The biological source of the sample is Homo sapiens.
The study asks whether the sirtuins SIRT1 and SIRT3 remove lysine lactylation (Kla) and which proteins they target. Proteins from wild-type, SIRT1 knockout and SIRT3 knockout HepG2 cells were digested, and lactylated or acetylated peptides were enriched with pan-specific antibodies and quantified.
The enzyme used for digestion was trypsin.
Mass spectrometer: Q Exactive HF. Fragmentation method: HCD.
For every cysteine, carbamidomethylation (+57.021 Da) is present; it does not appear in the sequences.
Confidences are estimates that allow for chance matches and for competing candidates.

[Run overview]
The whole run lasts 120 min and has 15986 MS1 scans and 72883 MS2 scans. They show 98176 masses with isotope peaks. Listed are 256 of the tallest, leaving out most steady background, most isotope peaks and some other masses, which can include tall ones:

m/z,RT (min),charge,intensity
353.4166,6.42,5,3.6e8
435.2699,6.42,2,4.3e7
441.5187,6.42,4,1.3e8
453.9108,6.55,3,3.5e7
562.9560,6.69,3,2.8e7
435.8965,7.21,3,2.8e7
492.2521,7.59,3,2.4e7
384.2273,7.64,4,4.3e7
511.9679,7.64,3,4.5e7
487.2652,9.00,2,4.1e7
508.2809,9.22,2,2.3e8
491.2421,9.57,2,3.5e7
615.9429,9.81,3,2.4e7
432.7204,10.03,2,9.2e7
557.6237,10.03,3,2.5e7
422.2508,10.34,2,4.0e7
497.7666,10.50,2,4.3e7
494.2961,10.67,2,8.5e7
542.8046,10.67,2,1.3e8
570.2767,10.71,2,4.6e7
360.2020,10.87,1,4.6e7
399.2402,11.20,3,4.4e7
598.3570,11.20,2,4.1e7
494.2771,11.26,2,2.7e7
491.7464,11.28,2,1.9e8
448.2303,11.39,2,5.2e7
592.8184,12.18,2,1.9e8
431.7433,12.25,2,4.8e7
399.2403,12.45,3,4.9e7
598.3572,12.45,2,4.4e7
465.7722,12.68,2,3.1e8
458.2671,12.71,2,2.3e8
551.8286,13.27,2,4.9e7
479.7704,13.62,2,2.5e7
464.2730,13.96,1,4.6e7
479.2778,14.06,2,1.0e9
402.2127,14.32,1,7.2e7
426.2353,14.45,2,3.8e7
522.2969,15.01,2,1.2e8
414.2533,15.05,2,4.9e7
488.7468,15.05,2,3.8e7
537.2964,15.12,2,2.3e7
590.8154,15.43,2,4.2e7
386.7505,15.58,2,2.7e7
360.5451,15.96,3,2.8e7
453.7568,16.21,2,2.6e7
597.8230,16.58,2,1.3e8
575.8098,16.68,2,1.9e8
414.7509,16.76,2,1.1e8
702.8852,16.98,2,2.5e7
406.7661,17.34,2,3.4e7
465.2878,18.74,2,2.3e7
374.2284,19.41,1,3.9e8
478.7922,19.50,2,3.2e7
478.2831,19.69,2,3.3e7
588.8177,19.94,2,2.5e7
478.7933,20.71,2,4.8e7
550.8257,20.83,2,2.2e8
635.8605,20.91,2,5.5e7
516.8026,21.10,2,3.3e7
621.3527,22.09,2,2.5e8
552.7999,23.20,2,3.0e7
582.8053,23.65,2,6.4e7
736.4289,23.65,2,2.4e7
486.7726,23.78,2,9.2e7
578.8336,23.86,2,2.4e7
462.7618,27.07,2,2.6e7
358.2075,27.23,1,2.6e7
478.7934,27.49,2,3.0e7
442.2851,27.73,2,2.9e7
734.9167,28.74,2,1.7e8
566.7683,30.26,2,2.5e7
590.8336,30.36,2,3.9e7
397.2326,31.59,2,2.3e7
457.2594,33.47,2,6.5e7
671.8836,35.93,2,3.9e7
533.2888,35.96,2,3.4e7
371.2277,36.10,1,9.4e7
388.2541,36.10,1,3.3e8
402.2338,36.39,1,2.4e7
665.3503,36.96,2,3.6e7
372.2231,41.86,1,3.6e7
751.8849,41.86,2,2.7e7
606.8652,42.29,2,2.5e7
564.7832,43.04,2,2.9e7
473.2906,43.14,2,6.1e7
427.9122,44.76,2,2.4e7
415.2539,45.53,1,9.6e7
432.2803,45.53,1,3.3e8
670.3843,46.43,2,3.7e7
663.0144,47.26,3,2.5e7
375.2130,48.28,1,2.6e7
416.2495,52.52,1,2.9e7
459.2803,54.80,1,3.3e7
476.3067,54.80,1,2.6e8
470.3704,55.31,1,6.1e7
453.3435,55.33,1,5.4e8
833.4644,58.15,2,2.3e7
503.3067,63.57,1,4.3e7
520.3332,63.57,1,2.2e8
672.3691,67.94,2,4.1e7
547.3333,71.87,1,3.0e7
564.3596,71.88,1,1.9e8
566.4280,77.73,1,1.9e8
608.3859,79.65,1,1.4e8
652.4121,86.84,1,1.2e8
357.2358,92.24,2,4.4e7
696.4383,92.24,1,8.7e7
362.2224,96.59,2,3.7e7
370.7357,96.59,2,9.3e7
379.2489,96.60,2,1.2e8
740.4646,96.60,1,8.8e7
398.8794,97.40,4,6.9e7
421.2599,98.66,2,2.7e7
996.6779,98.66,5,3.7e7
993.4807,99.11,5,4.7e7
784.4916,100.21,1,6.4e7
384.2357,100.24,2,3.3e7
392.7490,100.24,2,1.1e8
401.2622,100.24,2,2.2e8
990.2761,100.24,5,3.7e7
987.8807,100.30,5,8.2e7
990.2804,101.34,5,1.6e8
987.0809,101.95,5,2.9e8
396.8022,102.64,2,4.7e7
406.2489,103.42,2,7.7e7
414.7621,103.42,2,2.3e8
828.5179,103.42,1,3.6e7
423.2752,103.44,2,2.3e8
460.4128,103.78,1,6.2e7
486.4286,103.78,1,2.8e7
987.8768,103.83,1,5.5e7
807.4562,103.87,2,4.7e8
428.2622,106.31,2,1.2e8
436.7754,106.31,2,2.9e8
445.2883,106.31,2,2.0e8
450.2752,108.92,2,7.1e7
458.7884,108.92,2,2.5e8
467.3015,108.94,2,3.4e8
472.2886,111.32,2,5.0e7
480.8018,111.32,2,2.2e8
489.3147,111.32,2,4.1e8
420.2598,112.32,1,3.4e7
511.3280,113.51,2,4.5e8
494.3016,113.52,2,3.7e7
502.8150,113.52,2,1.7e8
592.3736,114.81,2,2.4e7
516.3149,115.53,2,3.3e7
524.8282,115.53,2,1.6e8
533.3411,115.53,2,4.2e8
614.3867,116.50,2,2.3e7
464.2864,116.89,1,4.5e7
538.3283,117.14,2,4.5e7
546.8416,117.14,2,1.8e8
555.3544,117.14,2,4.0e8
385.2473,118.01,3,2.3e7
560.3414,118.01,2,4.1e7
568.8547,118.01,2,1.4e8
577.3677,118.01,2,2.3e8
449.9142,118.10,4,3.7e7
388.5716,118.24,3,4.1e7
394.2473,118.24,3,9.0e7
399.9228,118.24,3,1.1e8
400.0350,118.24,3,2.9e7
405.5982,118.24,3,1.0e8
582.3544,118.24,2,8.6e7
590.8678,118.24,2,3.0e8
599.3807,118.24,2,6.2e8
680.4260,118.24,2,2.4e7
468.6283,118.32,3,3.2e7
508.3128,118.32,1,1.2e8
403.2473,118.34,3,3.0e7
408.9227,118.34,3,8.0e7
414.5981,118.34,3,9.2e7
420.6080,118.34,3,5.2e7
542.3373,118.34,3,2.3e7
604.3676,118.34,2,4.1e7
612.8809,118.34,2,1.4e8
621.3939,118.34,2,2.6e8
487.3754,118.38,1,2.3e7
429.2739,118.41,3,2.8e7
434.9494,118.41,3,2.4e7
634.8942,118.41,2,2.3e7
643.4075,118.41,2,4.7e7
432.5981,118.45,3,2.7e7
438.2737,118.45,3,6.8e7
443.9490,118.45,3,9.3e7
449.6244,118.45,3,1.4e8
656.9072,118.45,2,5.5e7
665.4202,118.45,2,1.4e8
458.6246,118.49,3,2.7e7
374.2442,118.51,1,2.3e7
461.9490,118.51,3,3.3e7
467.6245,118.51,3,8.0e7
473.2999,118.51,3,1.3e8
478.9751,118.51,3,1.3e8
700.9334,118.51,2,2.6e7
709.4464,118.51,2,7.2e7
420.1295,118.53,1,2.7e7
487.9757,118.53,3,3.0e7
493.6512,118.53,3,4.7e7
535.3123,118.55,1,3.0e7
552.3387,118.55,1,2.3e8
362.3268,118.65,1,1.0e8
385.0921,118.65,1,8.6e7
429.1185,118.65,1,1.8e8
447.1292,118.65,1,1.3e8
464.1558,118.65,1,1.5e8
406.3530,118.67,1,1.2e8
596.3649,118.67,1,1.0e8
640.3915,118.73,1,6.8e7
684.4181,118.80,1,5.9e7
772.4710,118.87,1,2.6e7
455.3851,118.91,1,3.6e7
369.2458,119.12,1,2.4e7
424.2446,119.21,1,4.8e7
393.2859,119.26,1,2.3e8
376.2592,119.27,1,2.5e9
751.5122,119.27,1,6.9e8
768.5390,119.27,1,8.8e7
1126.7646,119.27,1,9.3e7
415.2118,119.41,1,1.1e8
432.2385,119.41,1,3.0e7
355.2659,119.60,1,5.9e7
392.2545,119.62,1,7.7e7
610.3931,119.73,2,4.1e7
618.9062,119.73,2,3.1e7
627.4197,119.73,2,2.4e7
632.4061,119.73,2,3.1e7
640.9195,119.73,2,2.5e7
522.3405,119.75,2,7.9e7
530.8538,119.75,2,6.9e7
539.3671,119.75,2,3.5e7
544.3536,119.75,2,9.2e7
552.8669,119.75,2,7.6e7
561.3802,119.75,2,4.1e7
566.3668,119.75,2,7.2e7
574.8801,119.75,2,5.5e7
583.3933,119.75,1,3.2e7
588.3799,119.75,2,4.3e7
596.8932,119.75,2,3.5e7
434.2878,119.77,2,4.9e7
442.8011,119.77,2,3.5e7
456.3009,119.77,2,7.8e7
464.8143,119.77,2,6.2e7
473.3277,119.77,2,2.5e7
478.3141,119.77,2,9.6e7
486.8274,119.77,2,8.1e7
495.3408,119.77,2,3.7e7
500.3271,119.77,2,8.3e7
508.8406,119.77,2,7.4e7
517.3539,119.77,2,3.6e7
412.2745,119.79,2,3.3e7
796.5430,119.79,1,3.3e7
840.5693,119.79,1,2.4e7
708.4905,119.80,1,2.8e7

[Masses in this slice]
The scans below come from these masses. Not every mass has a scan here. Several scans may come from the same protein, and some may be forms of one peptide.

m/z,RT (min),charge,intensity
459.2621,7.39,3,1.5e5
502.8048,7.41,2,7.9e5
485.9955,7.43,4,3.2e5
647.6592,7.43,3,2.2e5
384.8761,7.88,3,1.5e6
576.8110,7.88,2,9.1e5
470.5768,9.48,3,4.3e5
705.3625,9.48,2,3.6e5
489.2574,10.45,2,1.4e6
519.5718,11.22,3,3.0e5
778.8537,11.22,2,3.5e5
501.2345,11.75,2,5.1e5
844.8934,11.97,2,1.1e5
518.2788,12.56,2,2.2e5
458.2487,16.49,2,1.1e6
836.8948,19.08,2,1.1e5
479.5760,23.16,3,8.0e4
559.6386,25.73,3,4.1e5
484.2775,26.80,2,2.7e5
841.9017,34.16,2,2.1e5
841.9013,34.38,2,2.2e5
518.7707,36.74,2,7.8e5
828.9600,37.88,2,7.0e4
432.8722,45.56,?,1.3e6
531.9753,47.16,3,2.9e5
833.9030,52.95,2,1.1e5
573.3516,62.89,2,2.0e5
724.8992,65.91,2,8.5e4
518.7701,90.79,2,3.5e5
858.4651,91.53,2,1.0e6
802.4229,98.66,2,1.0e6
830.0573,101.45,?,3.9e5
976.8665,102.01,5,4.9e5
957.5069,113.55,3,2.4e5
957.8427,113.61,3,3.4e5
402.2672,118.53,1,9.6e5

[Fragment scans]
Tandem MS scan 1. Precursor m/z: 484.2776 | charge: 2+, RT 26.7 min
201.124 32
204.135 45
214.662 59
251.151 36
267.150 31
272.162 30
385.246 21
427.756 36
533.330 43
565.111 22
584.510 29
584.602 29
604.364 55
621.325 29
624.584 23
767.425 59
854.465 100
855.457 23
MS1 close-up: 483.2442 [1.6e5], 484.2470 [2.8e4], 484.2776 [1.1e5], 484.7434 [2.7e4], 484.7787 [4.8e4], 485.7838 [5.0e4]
Candidate: ISYASK[+72.0211]VK 0.70; ISYASKVK[+72.0211] 0.05; none of these 0.25
Fragment matches (first sequence): 201.124 [b2], 533.330 [y4], 604.364 [y5], 767.425 [y6], 854.465 [y7]

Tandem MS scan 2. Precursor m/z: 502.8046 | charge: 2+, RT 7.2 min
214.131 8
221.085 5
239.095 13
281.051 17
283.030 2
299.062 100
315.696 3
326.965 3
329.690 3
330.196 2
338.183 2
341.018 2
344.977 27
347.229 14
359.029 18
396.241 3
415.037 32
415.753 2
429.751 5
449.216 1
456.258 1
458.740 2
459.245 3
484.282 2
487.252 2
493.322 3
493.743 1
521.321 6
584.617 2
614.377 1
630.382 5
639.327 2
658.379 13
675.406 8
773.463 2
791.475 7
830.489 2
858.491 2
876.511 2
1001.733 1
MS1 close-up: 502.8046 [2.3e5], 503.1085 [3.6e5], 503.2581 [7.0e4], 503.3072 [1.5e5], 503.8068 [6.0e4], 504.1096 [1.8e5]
Candidate: GRPPLHK[+72.0211]K 0.90
Fragment matches: 214.131 [b2], 329.690 [b6^2], 330.196 [y2-NH3], 347.229 [y2], 396.241 [y6^2], 429.751 [b7^2], 484.282 [y3], 493.322 [a5], 521.321 [b5], 630.382 [a6], 658.379 [b6], 791.475 [y6], 858.491 [b7]

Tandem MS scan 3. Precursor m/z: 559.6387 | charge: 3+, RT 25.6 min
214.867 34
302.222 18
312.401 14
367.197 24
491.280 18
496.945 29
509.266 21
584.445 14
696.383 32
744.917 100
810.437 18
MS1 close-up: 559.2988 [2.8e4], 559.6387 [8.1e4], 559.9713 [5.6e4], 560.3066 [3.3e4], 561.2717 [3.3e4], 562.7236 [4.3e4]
Candidate: TSPGRPLGTTK[+72.0211]AAGYK 0.35; none of these 0.65
Fragment matches: 367.197 [y3], 496.945 [y14^3], 509.266 [y5], 696.383 [y13^2], 744.917 [y14^2], 810.437 [y7]

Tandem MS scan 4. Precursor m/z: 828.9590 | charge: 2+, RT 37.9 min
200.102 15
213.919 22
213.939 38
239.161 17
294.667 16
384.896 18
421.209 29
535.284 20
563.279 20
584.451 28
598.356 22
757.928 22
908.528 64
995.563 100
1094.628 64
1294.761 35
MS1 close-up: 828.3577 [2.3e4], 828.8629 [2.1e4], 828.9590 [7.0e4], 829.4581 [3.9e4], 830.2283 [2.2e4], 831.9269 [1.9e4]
Candidate: AAGYK[+72.0211]VSPGRPPGSIK 0.40; none of these 0.60
Fragment matches: 200.102 [b3], 421.209 [int. GYK[+72.0211]], 535.284 [a5], 563.279 [b5], 598.356 [y6], 757.928 [y14^2], 908.528 [y9], 995.563 [y10], 1094.628 [y11], 1294.761 [y12]

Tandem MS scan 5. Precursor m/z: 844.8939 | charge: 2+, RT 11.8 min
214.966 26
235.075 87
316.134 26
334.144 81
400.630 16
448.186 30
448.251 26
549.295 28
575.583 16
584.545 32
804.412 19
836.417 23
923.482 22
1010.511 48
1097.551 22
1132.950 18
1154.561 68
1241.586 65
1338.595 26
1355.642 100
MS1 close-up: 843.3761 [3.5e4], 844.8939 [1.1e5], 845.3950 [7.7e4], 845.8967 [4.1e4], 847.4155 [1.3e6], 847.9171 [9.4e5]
Candidate: M[+15.9949]SVNSGSSSSK[+72.0211]TSSVR 0.90
Fragment matches: 235.075 [b2], 316.134 [b3-H2O], 334.144 [b3], 448.186 [b4], 448.251 [y4], 549.295 [y5], 923.482 [y8], 1010.511 [y9], 1097.551 [y10], 1154.561 [y11], 1241.586 [y12], 1338.595 [y13-NH3], 1355.642 [y13]

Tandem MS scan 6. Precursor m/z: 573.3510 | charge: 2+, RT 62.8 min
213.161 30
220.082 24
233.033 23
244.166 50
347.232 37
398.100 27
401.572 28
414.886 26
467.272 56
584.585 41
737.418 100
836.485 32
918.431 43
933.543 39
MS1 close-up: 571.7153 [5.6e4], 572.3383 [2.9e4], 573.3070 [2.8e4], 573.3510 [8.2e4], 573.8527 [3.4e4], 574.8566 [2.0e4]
Candidate: LVPVGYGIK[+72.0211]K 0.35; none of these 0.65
Fragment matches: 213.161 [b2], 347.232 [y2], 467.272 [y8^2], 737.418 [y6], 836.485 [y7], 933.543 [y8]

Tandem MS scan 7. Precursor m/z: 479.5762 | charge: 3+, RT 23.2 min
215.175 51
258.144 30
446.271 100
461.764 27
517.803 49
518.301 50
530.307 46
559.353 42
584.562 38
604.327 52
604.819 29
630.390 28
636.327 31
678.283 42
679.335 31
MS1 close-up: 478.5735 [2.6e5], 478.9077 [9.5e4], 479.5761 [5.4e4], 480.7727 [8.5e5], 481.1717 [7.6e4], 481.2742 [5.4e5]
Candidate: HDPQAEEALAK[+72.0211]R 0.40; none of these 0.60
Fragment matches: 446.271 [y3], 559.353 [y4], 630.390 [y5], 678.283 [b6]

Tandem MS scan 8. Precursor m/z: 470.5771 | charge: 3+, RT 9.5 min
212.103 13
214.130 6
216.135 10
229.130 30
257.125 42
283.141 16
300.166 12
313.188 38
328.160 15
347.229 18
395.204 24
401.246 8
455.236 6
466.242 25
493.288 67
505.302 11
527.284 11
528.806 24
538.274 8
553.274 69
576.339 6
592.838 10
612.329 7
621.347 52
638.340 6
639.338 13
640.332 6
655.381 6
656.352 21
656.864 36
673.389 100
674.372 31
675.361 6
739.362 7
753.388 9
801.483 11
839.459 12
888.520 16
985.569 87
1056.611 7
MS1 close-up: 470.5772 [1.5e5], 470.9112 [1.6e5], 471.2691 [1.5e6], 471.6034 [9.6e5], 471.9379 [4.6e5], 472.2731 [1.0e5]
Candidate: GRPSGTTK[+72.0211]SAGYR 0.90
Fragment matches: 214.130 [b2], 395.204 [y3], 455.236 [b5], 466.242 [y4], 538.274 [b6-H2O], 553.274 [y5], 753.388 [y6]

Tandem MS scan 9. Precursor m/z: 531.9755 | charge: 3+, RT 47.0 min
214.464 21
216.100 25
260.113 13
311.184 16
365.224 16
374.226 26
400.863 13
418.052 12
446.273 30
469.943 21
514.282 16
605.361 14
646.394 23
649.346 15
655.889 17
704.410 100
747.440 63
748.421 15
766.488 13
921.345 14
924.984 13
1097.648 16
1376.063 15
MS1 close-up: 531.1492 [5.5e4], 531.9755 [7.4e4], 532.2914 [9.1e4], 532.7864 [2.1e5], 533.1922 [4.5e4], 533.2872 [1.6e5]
Candidate: VSPGRPPGSIK[+72.0211]ALSR 0.40; none of these 0.60
Fragment matches: 311.184 [int. PGR], 446.273 [y4], 469.943 [y13^3], 646.394 [y5], 655.889 [y12^2], 704.410 [y13^2], 748.421 [b8], 1097.648 [y10]

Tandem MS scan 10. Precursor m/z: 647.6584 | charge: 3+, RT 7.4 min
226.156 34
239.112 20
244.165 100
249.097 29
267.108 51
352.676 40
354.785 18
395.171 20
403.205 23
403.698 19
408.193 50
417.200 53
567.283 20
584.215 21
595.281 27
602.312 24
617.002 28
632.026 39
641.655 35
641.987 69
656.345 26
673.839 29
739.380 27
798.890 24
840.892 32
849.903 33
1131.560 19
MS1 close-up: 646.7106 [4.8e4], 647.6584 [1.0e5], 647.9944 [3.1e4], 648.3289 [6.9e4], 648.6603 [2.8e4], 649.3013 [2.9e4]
Candidate: HEQK[+72.0211]HTLQQHQETPK 0.75; none of these 0.25
Fragment matches: 226.156 [y2-H2O], 239.112 [a2], 244.165 [y2], 249.097 [b2-H2O], 267.108 [b2], 395.171 [b3], 408.193 [b6-H2O^2], 417.200 [b6^2], 595.281 [b4], 602.312 [y5], 641.655 [precursor-H2O^3], 641.987 [precursor-NH3^3], 673.839 [y11^2], 739.380 [y6], 798.890 [b12^2], 840.892 [b13-NH3^2]

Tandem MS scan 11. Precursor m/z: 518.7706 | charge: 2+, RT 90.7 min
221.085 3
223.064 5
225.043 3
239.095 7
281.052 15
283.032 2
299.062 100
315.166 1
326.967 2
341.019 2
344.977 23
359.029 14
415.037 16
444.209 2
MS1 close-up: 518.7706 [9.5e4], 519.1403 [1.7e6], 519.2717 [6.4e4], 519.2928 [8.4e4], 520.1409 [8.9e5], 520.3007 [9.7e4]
Candidate: not identified

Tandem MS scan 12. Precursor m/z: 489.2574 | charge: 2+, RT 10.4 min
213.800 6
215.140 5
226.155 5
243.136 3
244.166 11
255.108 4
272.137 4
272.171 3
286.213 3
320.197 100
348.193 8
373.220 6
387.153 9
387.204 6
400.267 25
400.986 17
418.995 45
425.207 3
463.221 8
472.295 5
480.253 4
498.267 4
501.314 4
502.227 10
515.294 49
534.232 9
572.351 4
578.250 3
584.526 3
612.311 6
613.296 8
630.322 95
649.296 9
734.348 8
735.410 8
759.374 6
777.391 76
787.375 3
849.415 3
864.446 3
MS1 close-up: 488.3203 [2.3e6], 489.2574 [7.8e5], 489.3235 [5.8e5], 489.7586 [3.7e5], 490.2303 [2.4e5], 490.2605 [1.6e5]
Candidate: K[+72.0211]FDDRPK 0.75; none of these 0.25
Fragment matches: 226.155 [y2-H2O], 244.166 [y2], 272.137 [int. DR], 320.197 [a2], 348.193 [b2], 400.267 [y3], 463.221 [b3], 480.253 [precursor-H2O^2], 498.267 [y4-NH3], 515.294 [y4], 534.232 [int. FDDR], 578.250 [b4], 612.311 [y5-H2O], 613.296 [y5-NH3], 630.322 [y5], 734.348 [b5], 759.374 [y6-H2O], 777.391 [y6]

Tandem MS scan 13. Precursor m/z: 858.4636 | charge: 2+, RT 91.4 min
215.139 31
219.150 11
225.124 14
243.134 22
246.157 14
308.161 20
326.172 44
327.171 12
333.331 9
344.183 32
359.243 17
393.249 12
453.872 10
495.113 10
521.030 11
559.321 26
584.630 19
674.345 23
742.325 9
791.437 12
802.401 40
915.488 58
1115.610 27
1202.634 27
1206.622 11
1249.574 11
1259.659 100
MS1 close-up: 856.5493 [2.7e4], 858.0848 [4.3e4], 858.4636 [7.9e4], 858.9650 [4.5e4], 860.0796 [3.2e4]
Candidate: ELTIGSK[+72.0211]LQDAEIAR 0.75; none of these 0.25
Fragment matches: 215.139 [a2], 225.124 [b2-H2O], 243.134 [b2], 246.157 [y2], 326.172 [b3-H2O], 344.183 [b3], 359.243 [y3], 559.321 [y5], 674.345 [y6], 802.401 [y7], 915.488 [y8], 1115.610 [y9], 1202.634 [y10], 1259.659 [y11]

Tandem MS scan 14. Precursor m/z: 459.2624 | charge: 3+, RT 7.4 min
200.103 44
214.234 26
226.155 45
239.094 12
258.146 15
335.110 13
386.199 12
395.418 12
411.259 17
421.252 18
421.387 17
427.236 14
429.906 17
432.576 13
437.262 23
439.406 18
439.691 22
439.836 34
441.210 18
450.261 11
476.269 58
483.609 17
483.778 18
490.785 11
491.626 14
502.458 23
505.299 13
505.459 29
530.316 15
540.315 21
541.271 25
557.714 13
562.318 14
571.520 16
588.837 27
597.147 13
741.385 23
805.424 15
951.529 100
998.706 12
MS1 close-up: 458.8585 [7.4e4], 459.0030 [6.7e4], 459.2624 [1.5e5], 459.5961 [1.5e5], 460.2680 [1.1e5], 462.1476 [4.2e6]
Candidate: AQPKPLK[+72.0211]HEQK 0.90
Fragment matches: 200.103 [b2], 258.146 [y2-NH3], 386.199 [y3-H2O], 411.259 [int. PLK[+72.0211]], 476.269 [y7^2], 540.315 [y8^2], 541.271 [y4], 588.837 [y9^2], 741.385 [y5], 805.424 [int. PLK[+72.0211]HEQ], 951.529 [y7]

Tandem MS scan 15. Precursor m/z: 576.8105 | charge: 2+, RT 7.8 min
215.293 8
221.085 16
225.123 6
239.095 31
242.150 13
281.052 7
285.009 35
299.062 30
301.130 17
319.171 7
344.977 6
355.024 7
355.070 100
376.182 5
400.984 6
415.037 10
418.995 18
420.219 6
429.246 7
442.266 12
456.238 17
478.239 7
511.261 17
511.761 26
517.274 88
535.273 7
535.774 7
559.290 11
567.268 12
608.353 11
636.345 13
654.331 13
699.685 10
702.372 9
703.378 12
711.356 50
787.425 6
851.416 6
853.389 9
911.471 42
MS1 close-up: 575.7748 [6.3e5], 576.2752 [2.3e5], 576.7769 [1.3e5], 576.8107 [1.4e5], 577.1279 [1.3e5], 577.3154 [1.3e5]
Candidate: LQK[+72.0211]GHPTGSR 0.90
Fragment matches: 225.123 [b2-NH3], 242.150 [b2], 319.171 [y3], 420.219 [y4], 442.266 [b3], 456.238 [y8^2], 511.261 [y9-H2O^2], 517.274 [y5], 608.353 [a5], 636.345 [b5], 654.331 [y6], 711.356 [y7], 911.471 [y8]

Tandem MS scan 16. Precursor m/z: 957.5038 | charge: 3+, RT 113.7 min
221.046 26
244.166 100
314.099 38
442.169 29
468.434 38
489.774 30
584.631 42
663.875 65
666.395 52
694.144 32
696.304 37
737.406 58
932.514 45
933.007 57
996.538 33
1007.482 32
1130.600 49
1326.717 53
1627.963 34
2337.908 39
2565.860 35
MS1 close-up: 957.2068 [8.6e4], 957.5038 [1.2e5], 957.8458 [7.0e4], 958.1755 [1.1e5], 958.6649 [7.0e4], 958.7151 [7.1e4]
Candidate: EDSWTLFKPPPVFPVDNSSAK[+72.0211]IVPK 0.35; none of these 0.65
Fragment matches: 244.166 [y2], 314.099 [b3-H2O], 663.875 [y12^2], 737.406 [y13^2], 932.514 [y17^2], 933.007 [y17^2 M+1], 1007.482 [b8], 1130.600 [y10], 1326.717 [y12]

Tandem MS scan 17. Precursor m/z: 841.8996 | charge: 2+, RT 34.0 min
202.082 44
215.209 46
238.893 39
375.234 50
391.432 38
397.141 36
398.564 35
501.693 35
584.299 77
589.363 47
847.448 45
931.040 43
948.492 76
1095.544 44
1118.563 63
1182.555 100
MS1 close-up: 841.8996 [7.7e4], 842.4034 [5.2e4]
Candidate: GLNSESM[+15.9949]TEETLK[+72.0211]R 0.40; none of these 0.60
Fragment matches: 202.082 [int. NS], 375.234 [y2], 589.363 [y4], 847.448 [y6], 948.492 [y7], 1095.544 [y8], 1118.563 [y9-CH4SO], 1182.555 [y9]

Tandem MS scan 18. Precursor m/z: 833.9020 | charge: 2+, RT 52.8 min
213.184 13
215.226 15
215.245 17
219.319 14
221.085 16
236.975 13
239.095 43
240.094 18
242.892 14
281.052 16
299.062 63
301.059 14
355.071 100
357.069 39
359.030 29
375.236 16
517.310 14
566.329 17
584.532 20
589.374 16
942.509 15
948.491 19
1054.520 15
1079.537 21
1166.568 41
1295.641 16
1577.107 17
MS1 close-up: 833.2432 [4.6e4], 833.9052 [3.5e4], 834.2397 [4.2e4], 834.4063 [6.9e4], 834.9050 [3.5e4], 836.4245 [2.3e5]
Candidate: GLNSESMTEETLK[+72.0211]R 0.40; none of these 0.60
Fragment matches: 375.236 [y2], 589.374 [y4], 948.491 [y7], 1079.537 [y8], 1166.568 [y9]

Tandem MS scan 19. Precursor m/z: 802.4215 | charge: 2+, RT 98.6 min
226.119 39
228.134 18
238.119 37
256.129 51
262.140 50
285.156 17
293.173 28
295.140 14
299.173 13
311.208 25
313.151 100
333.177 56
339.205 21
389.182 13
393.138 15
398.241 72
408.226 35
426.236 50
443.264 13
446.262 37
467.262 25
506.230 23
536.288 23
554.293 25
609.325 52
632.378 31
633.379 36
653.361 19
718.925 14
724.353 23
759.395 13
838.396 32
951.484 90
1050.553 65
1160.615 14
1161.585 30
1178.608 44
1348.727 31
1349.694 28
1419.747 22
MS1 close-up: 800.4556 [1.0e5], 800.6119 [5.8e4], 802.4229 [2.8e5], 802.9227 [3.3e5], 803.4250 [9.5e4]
Candidate: SPAGLQVLNDYLADK 0.99
Fragment matches: 226.119 [int. PAG], 228.134 [a3], 238.119 [b3-H2O], 256.129 [b3], 262.140 [y2], 285.156 [a4], 295.140 [b4-H2O], 299.173 [int. GLQ], 313.151 [b4], 333.177 [y3], 339.205 [int. PAGL], 393.138 [int. NDY], 398.241 [a5], 408.226 [b5-H2O], 426.236 [b5], 446.262 [y4], 467.262 [int. PAGLQ], 536.288 [b6-H2O], 554.293 [b6], 609.325 [y5], 653.361 [b7], 724.353 [y6], 838.396 [y7], 951.484 [y8], 1050.553 [y9], 1161.585 [y10-NH3], 1178.608 [y10], 1348.727 [y12], 1419.747 [y13]

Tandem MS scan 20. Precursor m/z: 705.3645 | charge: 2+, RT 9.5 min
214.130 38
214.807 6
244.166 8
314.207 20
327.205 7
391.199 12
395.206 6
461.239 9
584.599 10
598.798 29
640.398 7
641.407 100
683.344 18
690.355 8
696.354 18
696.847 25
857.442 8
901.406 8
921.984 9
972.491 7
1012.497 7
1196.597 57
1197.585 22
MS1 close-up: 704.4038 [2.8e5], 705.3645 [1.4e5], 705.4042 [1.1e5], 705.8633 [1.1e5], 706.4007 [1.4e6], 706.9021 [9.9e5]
Candidate: GRPSGTTK[+72.0211]SAGYR 0.35; none of these 0.65
Fragment matches: 214.130 [b2], 395.206 [y3], 598.798 [y11^2], 696.354 [precursor-H2O^2], 696.847 [precursor-NH3^2], 857.442 [b8], 1012.497 [y9], 1196.597 [y11]

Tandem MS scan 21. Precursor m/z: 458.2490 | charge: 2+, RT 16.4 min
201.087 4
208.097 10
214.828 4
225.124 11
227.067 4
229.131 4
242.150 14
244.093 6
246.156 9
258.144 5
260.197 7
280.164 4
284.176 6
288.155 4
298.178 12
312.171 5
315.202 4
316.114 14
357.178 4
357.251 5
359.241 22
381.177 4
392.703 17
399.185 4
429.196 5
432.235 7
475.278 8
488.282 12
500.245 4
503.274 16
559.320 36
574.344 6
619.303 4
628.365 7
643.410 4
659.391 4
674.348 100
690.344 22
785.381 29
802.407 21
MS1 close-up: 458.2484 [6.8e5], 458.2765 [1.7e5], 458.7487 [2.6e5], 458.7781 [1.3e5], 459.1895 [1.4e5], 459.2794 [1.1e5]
Candidate: LQDAEIAR 0.99
Fragment matches: 201.087 [int. AE], 225.124 [b2-NH3], 229.131 [y2-NH3], 242.150 [b2], 244.093 [int. QD], 246.156 [y2], 280.164 [y5^2], 316.114 [int. DAE], 357.178 [b3], 359.241 [y3], 392.703 [y7-H2O^2], 429.196 [int. DAEI], 488.282 [y4], 559.320 [y5], 674.348 [y6], 785.381 [y7-NH3], 802.407 [y7]

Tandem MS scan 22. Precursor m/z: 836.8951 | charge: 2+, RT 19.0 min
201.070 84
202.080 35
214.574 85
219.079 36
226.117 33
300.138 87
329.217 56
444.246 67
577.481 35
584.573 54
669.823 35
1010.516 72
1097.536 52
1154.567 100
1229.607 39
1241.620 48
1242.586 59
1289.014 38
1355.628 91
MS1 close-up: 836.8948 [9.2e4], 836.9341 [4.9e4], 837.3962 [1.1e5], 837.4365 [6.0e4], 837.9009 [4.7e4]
Candidate: MSVNSGSSSSK[+72.0211]TSSVR 0.35; none of these 0.65
Fragment matches: 201.070 [b2-H2O], 202.080 [int. NS], 219.079 [b2], 300.138 [b3-H2O], 669.823 [y13-NH3^2], 1010.516 [y9], 1097.536 [y10], 1154.567 [y11], 1241.620 [y12], 1355.628 [y13]

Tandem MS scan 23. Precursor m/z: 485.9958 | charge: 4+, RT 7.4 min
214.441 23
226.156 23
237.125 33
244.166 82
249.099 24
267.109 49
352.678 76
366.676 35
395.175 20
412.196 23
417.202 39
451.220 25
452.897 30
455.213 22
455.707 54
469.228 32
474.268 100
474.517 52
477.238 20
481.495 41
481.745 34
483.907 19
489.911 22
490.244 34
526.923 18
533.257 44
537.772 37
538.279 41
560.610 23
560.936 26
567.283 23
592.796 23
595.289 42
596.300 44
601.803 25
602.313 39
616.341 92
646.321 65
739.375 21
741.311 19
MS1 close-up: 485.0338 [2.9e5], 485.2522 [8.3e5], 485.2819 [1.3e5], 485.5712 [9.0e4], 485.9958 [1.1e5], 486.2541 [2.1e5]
Candidate: HEQK[+72.0211]HTLQQHQETPK 0.75; none of these 0.25
Fragment matches: 226.156 [y2-H2O], 244.166 [y2], 249.099 [b2-H2O], 267.109 [b2], 366.676 [b5^2], 395.175 [b3], 417.202 [b6^2], 481.495 [precursor-H2O^4], 481.745 [precursor-NH3^4], 489.911 [b11^3], 490.244 [b11^3 M+1], 537.772 [b8^2], 592.796 [b9-H2O^2], 595.289 [b4], 601.803 [b9^2], 602.313 [y5], 739.375 [y6]

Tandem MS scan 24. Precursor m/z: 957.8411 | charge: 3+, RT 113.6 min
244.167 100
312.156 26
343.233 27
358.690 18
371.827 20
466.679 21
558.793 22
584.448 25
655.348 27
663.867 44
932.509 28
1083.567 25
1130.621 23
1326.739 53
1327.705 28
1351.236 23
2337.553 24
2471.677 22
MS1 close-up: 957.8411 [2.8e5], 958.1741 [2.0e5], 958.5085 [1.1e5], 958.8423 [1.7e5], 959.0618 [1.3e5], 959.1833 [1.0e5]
Candidate: EDSWTLFKPPPVFPVDNSSAK[+72.0211]IVPK isolated at M+1 0.40; none of these 0.60
Fragment matches: 244.167 [y2], 312.156 [int. PVD], 343.233 [y3], 655.348 [y12-NH3^2], 663.867 [y12^2], 932.509 [y17^2], 1130.621 [y10], 1326.739 [y12]

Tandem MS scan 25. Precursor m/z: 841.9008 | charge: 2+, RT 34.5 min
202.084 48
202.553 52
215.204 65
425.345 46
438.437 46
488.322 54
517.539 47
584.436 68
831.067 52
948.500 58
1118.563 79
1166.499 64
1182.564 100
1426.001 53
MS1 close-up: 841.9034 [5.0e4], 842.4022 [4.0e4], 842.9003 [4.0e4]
Candidate: GLNSESM[+15.9949]TEETLK[+72.0211]R 0.40; none of these 0.60
Fragment matches: 488.322 [y3], 948.500 [y7], 1118.563 [y9-CH4SO], 1182.564 [y9]

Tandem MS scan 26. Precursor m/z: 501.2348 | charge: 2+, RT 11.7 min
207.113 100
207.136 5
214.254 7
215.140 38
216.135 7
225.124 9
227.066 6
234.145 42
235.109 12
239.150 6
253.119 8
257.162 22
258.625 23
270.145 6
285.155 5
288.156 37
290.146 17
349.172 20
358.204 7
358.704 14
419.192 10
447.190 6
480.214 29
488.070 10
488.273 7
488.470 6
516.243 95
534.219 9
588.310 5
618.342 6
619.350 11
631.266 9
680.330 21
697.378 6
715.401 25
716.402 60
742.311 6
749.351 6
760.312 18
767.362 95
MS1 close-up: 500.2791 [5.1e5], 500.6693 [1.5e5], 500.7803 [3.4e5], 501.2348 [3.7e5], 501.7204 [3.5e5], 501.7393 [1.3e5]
Candidate: AYSK[+72.0211]MDSK 0.90
Fragment matches: 207.113 [a2], 216.135 [y2-H2O], 234.145 [y2], 235.109 [b2], 253.119 [b4-NH3^2], 270.145 [int. SK[+72.0211]-H2O], 288.156 [int. SK[+72.0211]], 349.172 [y3], 447.190 [int. K[+72.0211]MD], 480.214 [y4], 680.330 [y5], 749.351 [y6-H2O], 767.362 [y6]

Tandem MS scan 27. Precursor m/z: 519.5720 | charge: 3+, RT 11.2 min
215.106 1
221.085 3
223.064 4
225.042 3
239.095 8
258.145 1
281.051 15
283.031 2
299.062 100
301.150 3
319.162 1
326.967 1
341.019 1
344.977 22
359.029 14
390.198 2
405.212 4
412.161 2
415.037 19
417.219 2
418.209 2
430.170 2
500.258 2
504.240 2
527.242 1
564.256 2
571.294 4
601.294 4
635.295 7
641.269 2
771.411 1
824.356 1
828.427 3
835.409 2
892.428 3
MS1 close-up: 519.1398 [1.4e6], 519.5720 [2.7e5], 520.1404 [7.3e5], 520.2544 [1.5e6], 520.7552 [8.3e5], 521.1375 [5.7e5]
Candidate: EYHPDK[+72.0211]NPNAGDK 0.40; none of these 0.60
Fragment matches: 301.150 [y6^2], 319.162 [y3], 390.198 [y4], 412.161 [b3-H2O], 430.170 [b3], 504.240 [y5], 527.242 [b8^2], 601.294 [y6], 824.356 [b6-H2O]

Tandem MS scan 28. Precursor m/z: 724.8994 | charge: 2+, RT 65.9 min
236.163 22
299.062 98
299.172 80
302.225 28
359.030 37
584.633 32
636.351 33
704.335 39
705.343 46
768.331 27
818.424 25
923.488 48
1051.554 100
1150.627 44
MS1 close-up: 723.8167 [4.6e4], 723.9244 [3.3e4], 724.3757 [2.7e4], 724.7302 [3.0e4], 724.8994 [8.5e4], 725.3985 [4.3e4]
Candidate: GQIVQSK[+72.0211]INSFR 0.40; none of these 0.60
Fragment matches: 299.172 [b3], 636.351 [y5], 923.488 [y7], 1051.554 [y8], 1150.627 [y9]

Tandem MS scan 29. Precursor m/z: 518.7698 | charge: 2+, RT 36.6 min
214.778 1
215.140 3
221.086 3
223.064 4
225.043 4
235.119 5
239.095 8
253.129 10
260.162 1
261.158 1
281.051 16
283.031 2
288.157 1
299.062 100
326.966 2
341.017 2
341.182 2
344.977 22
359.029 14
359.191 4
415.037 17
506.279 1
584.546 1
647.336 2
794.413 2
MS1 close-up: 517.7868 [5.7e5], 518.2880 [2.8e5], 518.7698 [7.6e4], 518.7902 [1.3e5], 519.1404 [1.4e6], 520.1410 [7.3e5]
Candidate: ELFDK[+72.0211]ANK 0.30; ELFDKANK[+72.0211] 0.05; none of these 0.65
Fragment matches (first sequence): 215.140 [a2], 261.158 [y2], 647.336 [y5], 794.413 [y6]

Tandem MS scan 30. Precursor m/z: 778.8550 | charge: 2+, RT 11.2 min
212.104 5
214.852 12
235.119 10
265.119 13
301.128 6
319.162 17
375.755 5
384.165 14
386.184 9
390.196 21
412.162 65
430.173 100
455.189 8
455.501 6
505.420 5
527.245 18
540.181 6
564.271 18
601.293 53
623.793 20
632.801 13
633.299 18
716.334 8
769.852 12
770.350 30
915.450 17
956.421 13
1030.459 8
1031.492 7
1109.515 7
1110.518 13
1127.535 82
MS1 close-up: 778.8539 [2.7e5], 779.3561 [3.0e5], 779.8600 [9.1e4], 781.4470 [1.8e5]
Candidate: EYHPDK[+72.0211]NPNAGDK 0.75; none of these 0.25
Fragment matches: 212.104 [int. NP], 235.119 [int. HP], 265.119 [a2], 301.128 [int. YH], 319.162 [y3], 390.196 [y4], 412.162 [b3-H2O], 430.173 [b3], 455.189 [int. PNAGD], 527.245 [int. PDK[+72.0211]N], 564.271 [y10^2], 601.293 [y6], 623.793 [y11-H2O^2], 632.801 [y11^2], 633.299 [y11^2 M+1], 769.852 [precursor-H2O^2], 770.350 [precursor-NH3^2], 915.450 [y8], 956.421 [b7], 1109.515 [y10-H2O], 1110.518 [y10-NH3], 1127.535 [y10]

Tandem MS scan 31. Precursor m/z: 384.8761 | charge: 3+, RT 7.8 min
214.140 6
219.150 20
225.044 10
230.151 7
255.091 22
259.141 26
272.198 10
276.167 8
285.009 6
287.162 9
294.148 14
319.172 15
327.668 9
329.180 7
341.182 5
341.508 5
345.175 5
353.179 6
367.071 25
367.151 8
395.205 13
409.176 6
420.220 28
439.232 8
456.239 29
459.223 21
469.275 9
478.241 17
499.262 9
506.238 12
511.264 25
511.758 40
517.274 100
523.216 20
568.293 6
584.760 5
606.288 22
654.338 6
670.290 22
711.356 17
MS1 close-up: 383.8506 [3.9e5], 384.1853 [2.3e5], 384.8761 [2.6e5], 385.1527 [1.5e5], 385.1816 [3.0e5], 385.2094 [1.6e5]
The same neutral mass as scan 15, in a different charge state and at about the same time. The peaks in common include scan 15's y3, y4, y5, y6, y7 and y8^2.
Candidate: LQK[+72.0211]GHPTGSR 0.90
Fragment matches: 259.141 [y5^2], 319.172 [y3], 327.668 [y6^2], 329.180 [int. QK[+72.0211]], 395.205 [int. K[+72.0211]GH], 420.220 [y4], 456.239 [y8^2], 499.262 [y5-H2O], 511.264 [y9-H2O^2], 511.758 [y9-NH3^2], 517.274 [y5], 654.338 [y6], 711.356 [y7]

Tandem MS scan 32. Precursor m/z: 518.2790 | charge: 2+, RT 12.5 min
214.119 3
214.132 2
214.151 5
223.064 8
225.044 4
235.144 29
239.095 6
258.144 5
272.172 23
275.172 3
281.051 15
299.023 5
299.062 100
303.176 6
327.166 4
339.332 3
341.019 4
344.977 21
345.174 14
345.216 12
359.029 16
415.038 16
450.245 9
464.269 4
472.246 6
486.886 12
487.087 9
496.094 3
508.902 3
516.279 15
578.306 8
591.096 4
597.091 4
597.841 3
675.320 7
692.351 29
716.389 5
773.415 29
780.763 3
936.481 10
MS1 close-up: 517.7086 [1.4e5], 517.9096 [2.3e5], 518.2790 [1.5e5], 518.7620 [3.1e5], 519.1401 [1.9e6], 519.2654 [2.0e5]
Candidate: VYGK[+72.0211]GNPTK 0.90
Fragment matches: 235.144 [a2], 345.216 [y3], 516.279 [y5], 716.389 [y6], 773.415 [y7], 936.481 [y8]

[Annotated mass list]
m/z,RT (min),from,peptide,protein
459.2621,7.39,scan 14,AQPKPLK[+72.0211]HEQK,NUFIP2
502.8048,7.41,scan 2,GRPPLHK[+72.0211]K,STAG1
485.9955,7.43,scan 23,HEQK[+72.0211]HTLQQHQETPK (uncertain),"NUFIP2, if the peptide is right"
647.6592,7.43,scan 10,HEQK[+72.0211]HTLQQHQETPK (uncertain),"NUFIP2, if the peptide is right"
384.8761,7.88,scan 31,LQK[+72.0211]GHPTGSR,ZC3H4
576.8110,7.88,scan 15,LQK[+72.0211]GHPTGSR,ZC3H4
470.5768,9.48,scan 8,GRPSGTTK[+72.0211]SAGYR,C5orf24
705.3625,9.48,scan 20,GRPSGTTK[+72.0211]SAGYR (only a guess),"C5orf24, if the peptide is right"
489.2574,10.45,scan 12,K[+72.0211]FDDRPK (uncertain),"NUFIP2, if the peptide is right"
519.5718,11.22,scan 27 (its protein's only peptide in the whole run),EYHPDK[+72.0211]NPNAGDK (only a guess),"DNAJA2, if the peptide is right (rests on one peptide)"
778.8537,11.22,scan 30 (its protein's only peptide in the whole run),EYHPDK[+72.0211]NPNAGDK (uncertain),"DNAJA2, if the peptide is right (rests on one peptide)"
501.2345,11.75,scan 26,AYSK[+72.0211]MDSK,ZC3H4
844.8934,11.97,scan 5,M[+15.9949]SVNSGSSSSK[+72.0211]TSSVR,STAG1
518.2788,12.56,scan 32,VYGK[+72.0211]GNPTK,CPS1
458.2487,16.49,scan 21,LQDAEIAR,S100A6
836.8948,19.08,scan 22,MSVNSGSSSSK[+72.0211]TSSVR (only a guess),"STAG1, if the peptide is right"
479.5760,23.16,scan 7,HDPQAEEALAK[+72.0211]R (only a guess),"STAG1, if the peptide is right"
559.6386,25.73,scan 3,TSPGRPLGTTK[+72.0211]AAGYK (only a guess),"C5orf24, if the peptide is right"
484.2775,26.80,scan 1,ISYASK[+72.0211]VK (uncertain),"NUFIP2, if the peptide is right"
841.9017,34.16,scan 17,GLNSESM[+15.9949]TEETLK[+72.0211]R (only a guess),"CPS1, if the peptide is right"
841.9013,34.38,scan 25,GLNSESM[+15.9949]TEETLK[+72.0211]R (only a guess),"CPS1, if the peptide is right"
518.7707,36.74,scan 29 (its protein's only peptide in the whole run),ELFDK[+72.0211]ANK (only a guess),"TMEM256, if the peptide is right (rests on one peptide)"
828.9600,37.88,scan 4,AAGYK[+72.0211]VSPGRPPGSIK (only a guess),"C5orf24, if the peptide is right"
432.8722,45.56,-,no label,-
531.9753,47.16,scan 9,VSPGRPPGSIK[+72.0211]ALSR (only a guess),"C5orf24, if the peptide is right"
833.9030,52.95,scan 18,GLNSESMTEETLK[+72.0211]R (only a guess),"CPS1, if the peptide is right"
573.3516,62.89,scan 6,LVPVGYGIK[+72.0211]K (only a guess),"EEF1B2, if the peptide is right"
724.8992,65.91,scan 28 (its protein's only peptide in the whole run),GQIVQSK[+72.0211]INSFR (only a guess),"CKAP2, if the peptide is right (rests on one peptide)"
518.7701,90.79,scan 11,no label,-
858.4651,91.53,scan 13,ELTIGSK[+72.0211]LQDAEIAR (uncertain),"S100A6, if the peptide is right"
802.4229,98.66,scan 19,SPAGLQVLNDYLADK,EEF1B2
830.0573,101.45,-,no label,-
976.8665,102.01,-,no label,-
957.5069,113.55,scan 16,EDSWTLFKPPPVFPVDNSSAK[+72.0211]IVPK (only a guess),"NUFIP2, if the peptide is right"
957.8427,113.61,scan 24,EDSWTLFKPPPVFPVDNSSAK[+72.0211]IVPK isolated at M+1 (only a guess),"NUFIP2, if the peptide is right"
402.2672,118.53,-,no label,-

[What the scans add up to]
- Scans 2 and 5: 2 peptides of Cohesin subunit SA-1 (STAG1, Q8WVM7). These scans cover residues 1061-1076 and 1080-1087 of its 1258 residues. Scans 7 and 22 may belong here too.
- Scans 15, 26 and 31: 2 peptides of Zinc finger CCCH domain-containing protein 4 (ZC3H4, Q9UPT8). These scans cover residues 181-188 and 849-858 of its 1303 residues.